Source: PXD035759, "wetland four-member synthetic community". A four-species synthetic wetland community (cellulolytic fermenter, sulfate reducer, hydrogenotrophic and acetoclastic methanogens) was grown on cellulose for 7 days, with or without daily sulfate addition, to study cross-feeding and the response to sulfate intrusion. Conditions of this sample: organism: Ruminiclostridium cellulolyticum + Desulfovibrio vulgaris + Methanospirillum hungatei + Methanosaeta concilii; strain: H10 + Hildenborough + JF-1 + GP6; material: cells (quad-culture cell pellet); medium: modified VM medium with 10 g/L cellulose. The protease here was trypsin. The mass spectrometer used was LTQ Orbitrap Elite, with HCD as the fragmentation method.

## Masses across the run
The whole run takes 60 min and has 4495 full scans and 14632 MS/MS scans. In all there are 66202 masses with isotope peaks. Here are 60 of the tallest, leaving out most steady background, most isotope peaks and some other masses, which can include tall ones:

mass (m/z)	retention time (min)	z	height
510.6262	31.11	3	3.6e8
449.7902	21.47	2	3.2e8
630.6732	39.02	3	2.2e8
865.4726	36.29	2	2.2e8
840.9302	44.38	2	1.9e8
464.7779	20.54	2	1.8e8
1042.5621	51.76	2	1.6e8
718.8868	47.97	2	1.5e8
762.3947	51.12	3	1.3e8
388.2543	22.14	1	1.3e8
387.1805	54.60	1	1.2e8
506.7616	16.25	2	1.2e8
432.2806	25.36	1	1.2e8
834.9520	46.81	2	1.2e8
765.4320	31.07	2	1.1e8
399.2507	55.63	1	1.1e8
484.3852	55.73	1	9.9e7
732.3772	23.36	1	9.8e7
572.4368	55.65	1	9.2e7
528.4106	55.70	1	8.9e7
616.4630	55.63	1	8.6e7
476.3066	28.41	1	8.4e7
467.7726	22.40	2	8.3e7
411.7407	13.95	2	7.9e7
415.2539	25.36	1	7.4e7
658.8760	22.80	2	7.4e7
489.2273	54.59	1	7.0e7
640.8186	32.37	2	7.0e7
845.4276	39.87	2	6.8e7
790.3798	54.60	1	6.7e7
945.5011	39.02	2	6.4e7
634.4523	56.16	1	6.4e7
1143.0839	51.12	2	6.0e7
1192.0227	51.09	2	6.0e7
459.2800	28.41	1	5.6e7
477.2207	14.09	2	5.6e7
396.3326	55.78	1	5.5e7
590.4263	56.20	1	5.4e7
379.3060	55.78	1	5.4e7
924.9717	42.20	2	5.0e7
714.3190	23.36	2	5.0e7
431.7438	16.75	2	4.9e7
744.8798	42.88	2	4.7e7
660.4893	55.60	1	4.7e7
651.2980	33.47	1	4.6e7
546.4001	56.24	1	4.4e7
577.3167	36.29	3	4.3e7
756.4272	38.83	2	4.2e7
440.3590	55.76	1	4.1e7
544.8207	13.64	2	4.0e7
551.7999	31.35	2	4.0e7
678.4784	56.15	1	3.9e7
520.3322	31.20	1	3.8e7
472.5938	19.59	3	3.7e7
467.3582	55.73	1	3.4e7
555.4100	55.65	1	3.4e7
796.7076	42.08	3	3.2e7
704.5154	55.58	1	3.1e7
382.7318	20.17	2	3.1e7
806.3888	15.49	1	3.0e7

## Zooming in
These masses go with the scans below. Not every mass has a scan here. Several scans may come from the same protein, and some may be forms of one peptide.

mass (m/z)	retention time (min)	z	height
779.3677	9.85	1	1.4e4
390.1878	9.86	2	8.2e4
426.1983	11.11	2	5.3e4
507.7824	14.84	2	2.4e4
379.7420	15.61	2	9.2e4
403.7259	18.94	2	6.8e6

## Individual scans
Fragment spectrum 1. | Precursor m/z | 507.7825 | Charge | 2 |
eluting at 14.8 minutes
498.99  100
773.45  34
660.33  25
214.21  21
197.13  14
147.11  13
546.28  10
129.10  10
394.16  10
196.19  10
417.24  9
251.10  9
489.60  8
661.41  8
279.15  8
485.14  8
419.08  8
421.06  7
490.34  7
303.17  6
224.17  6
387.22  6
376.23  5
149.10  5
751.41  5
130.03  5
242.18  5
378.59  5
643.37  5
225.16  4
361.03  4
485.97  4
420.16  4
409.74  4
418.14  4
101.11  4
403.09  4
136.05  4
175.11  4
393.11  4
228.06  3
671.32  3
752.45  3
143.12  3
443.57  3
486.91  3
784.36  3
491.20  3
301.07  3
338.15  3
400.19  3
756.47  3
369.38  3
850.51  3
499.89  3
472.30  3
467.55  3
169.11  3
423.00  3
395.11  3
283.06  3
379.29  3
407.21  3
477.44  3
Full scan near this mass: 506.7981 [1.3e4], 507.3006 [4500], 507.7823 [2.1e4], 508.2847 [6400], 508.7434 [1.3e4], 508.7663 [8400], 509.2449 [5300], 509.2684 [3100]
Peak identities: 147.11 (y1 +K), 417.24 (y4 +NGV), 546.28 (y5 +E), 660.33 (y6 +N), 387.22 (y7²⁺ +L), 101.11 (Imm-K)
Leading candidate: QILNENGVK (very likely, 90%)
Protein: Extracellular solute-binding protein family 1 (Ccel_2112, B8I424)

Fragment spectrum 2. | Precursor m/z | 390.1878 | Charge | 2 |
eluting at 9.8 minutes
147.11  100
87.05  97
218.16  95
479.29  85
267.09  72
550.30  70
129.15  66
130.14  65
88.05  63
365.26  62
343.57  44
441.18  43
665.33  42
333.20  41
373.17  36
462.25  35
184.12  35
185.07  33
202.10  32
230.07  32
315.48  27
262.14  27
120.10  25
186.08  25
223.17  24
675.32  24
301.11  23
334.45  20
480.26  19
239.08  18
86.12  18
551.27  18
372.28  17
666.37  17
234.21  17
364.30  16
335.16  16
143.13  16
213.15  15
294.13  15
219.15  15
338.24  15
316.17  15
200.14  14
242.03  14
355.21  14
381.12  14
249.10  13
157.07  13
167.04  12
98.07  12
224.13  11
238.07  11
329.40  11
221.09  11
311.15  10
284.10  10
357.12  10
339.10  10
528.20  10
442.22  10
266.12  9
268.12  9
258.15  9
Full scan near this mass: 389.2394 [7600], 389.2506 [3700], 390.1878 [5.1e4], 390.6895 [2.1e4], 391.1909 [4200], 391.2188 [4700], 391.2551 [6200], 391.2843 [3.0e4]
Peak identities: 147.11 (y1 +K), 550.30 (y5), 665.33 (y6 +D), 230.07 (b2 +ND), 301.11 (b3 +A), 200.14 (y2-H2O), 462.25 (y4-NH3), 87.05 (a1)
Leading candidate: NDANFAK (near certain, 99%)
Protein: Multifunctional fusion protein (tpiA, B8I4U5)

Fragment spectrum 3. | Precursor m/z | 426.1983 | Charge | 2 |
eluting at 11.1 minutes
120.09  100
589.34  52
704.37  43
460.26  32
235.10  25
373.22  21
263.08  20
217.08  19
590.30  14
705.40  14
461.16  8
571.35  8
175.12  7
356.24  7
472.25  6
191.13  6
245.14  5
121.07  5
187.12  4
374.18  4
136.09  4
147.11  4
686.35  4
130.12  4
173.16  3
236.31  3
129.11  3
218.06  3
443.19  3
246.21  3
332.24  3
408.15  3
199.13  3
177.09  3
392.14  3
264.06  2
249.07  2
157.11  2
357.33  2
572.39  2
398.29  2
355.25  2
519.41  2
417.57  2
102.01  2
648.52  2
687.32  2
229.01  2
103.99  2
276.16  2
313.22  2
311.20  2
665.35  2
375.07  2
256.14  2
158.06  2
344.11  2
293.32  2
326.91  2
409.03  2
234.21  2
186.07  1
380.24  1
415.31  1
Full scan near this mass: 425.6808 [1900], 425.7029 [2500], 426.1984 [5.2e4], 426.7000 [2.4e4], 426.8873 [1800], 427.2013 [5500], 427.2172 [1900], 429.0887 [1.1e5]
Peak identities: 175.12 (y1 +R), 276.16 (y2 +T), 373.22 (y3 +P), 392.14 (b3 +FDE), 157.11 (y1-H2O), 461.16 (b4-H2O), 235.10 (a2), 129.11 (Imm-R)
Leading candidate: FDESPTR (near certain, 98%)
Protein: IMP dehydrogenase/GMP reductase (Ccel_0394, B8I5W2)

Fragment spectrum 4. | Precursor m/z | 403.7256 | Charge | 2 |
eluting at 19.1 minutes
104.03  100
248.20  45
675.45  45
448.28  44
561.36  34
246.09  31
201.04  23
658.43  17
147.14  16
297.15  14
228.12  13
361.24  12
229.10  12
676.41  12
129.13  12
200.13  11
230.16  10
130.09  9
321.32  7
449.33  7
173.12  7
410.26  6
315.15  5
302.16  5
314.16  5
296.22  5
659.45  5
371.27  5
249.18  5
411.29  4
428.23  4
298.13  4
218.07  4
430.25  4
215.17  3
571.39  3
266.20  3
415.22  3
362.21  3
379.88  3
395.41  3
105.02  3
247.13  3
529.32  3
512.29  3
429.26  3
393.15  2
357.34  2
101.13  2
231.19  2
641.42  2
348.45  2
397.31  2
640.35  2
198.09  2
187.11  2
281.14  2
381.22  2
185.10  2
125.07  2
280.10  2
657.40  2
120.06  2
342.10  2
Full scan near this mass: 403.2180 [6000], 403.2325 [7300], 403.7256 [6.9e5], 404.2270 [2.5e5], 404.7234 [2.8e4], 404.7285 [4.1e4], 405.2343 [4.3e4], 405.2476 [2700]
Peak identities: 361.24 (y3 +ITK), 448.28 (y4 +S), 561.36 (y5 +I), 246.09 (b2 +MN), 130.09 (y1-NH3), 430.25 (y4-H2O), 657.40 (y6-H2O)
Leading candidate: MNISITK (near certain, 98%)
Protein: Branched-chain-amino-acid aminotransferase (Ccel_1877, B8I382)

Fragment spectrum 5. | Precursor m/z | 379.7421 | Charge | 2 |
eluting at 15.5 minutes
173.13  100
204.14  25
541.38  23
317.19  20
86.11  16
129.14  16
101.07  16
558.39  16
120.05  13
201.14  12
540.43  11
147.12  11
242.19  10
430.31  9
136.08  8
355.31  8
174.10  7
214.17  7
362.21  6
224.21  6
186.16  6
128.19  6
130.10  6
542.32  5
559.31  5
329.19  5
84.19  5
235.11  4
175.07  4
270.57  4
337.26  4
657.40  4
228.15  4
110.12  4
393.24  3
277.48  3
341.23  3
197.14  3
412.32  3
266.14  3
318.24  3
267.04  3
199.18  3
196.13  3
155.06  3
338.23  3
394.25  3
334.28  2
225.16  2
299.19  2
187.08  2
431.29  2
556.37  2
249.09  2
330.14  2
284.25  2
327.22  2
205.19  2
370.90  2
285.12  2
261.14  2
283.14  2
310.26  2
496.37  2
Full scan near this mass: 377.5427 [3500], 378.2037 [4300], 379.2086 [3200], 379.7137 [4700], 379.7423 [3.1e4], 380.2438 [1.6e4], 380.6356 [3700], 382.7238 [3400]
Peak identities: 204.14 (y2 +GK), 430.31 (y4 +LI), 657.40 (y6 +VQ), 329.19 (b3 +TVQ), 173.13 (a2)
Leading candidate: TVQLIGK (long shot, 30%)

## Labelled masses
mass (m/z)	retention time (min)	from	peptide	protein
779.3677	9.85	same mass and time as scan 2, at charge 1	NDANFAK	tpiA
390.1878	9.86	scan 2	NDANFAK	tpiA
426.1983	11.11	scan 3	FDESPTR	IMP dehydrogenase/GMP reductase (B8I5W2)
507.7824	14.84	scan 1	QILNENGVK	Extracellular solute-binding protein family 1 (B8I424)
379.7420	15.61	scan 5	TVQLIGK (only a guess)	-
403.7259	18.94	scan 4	MNISITK	Branched-chain-amino-acid aminotransferase (B8I382)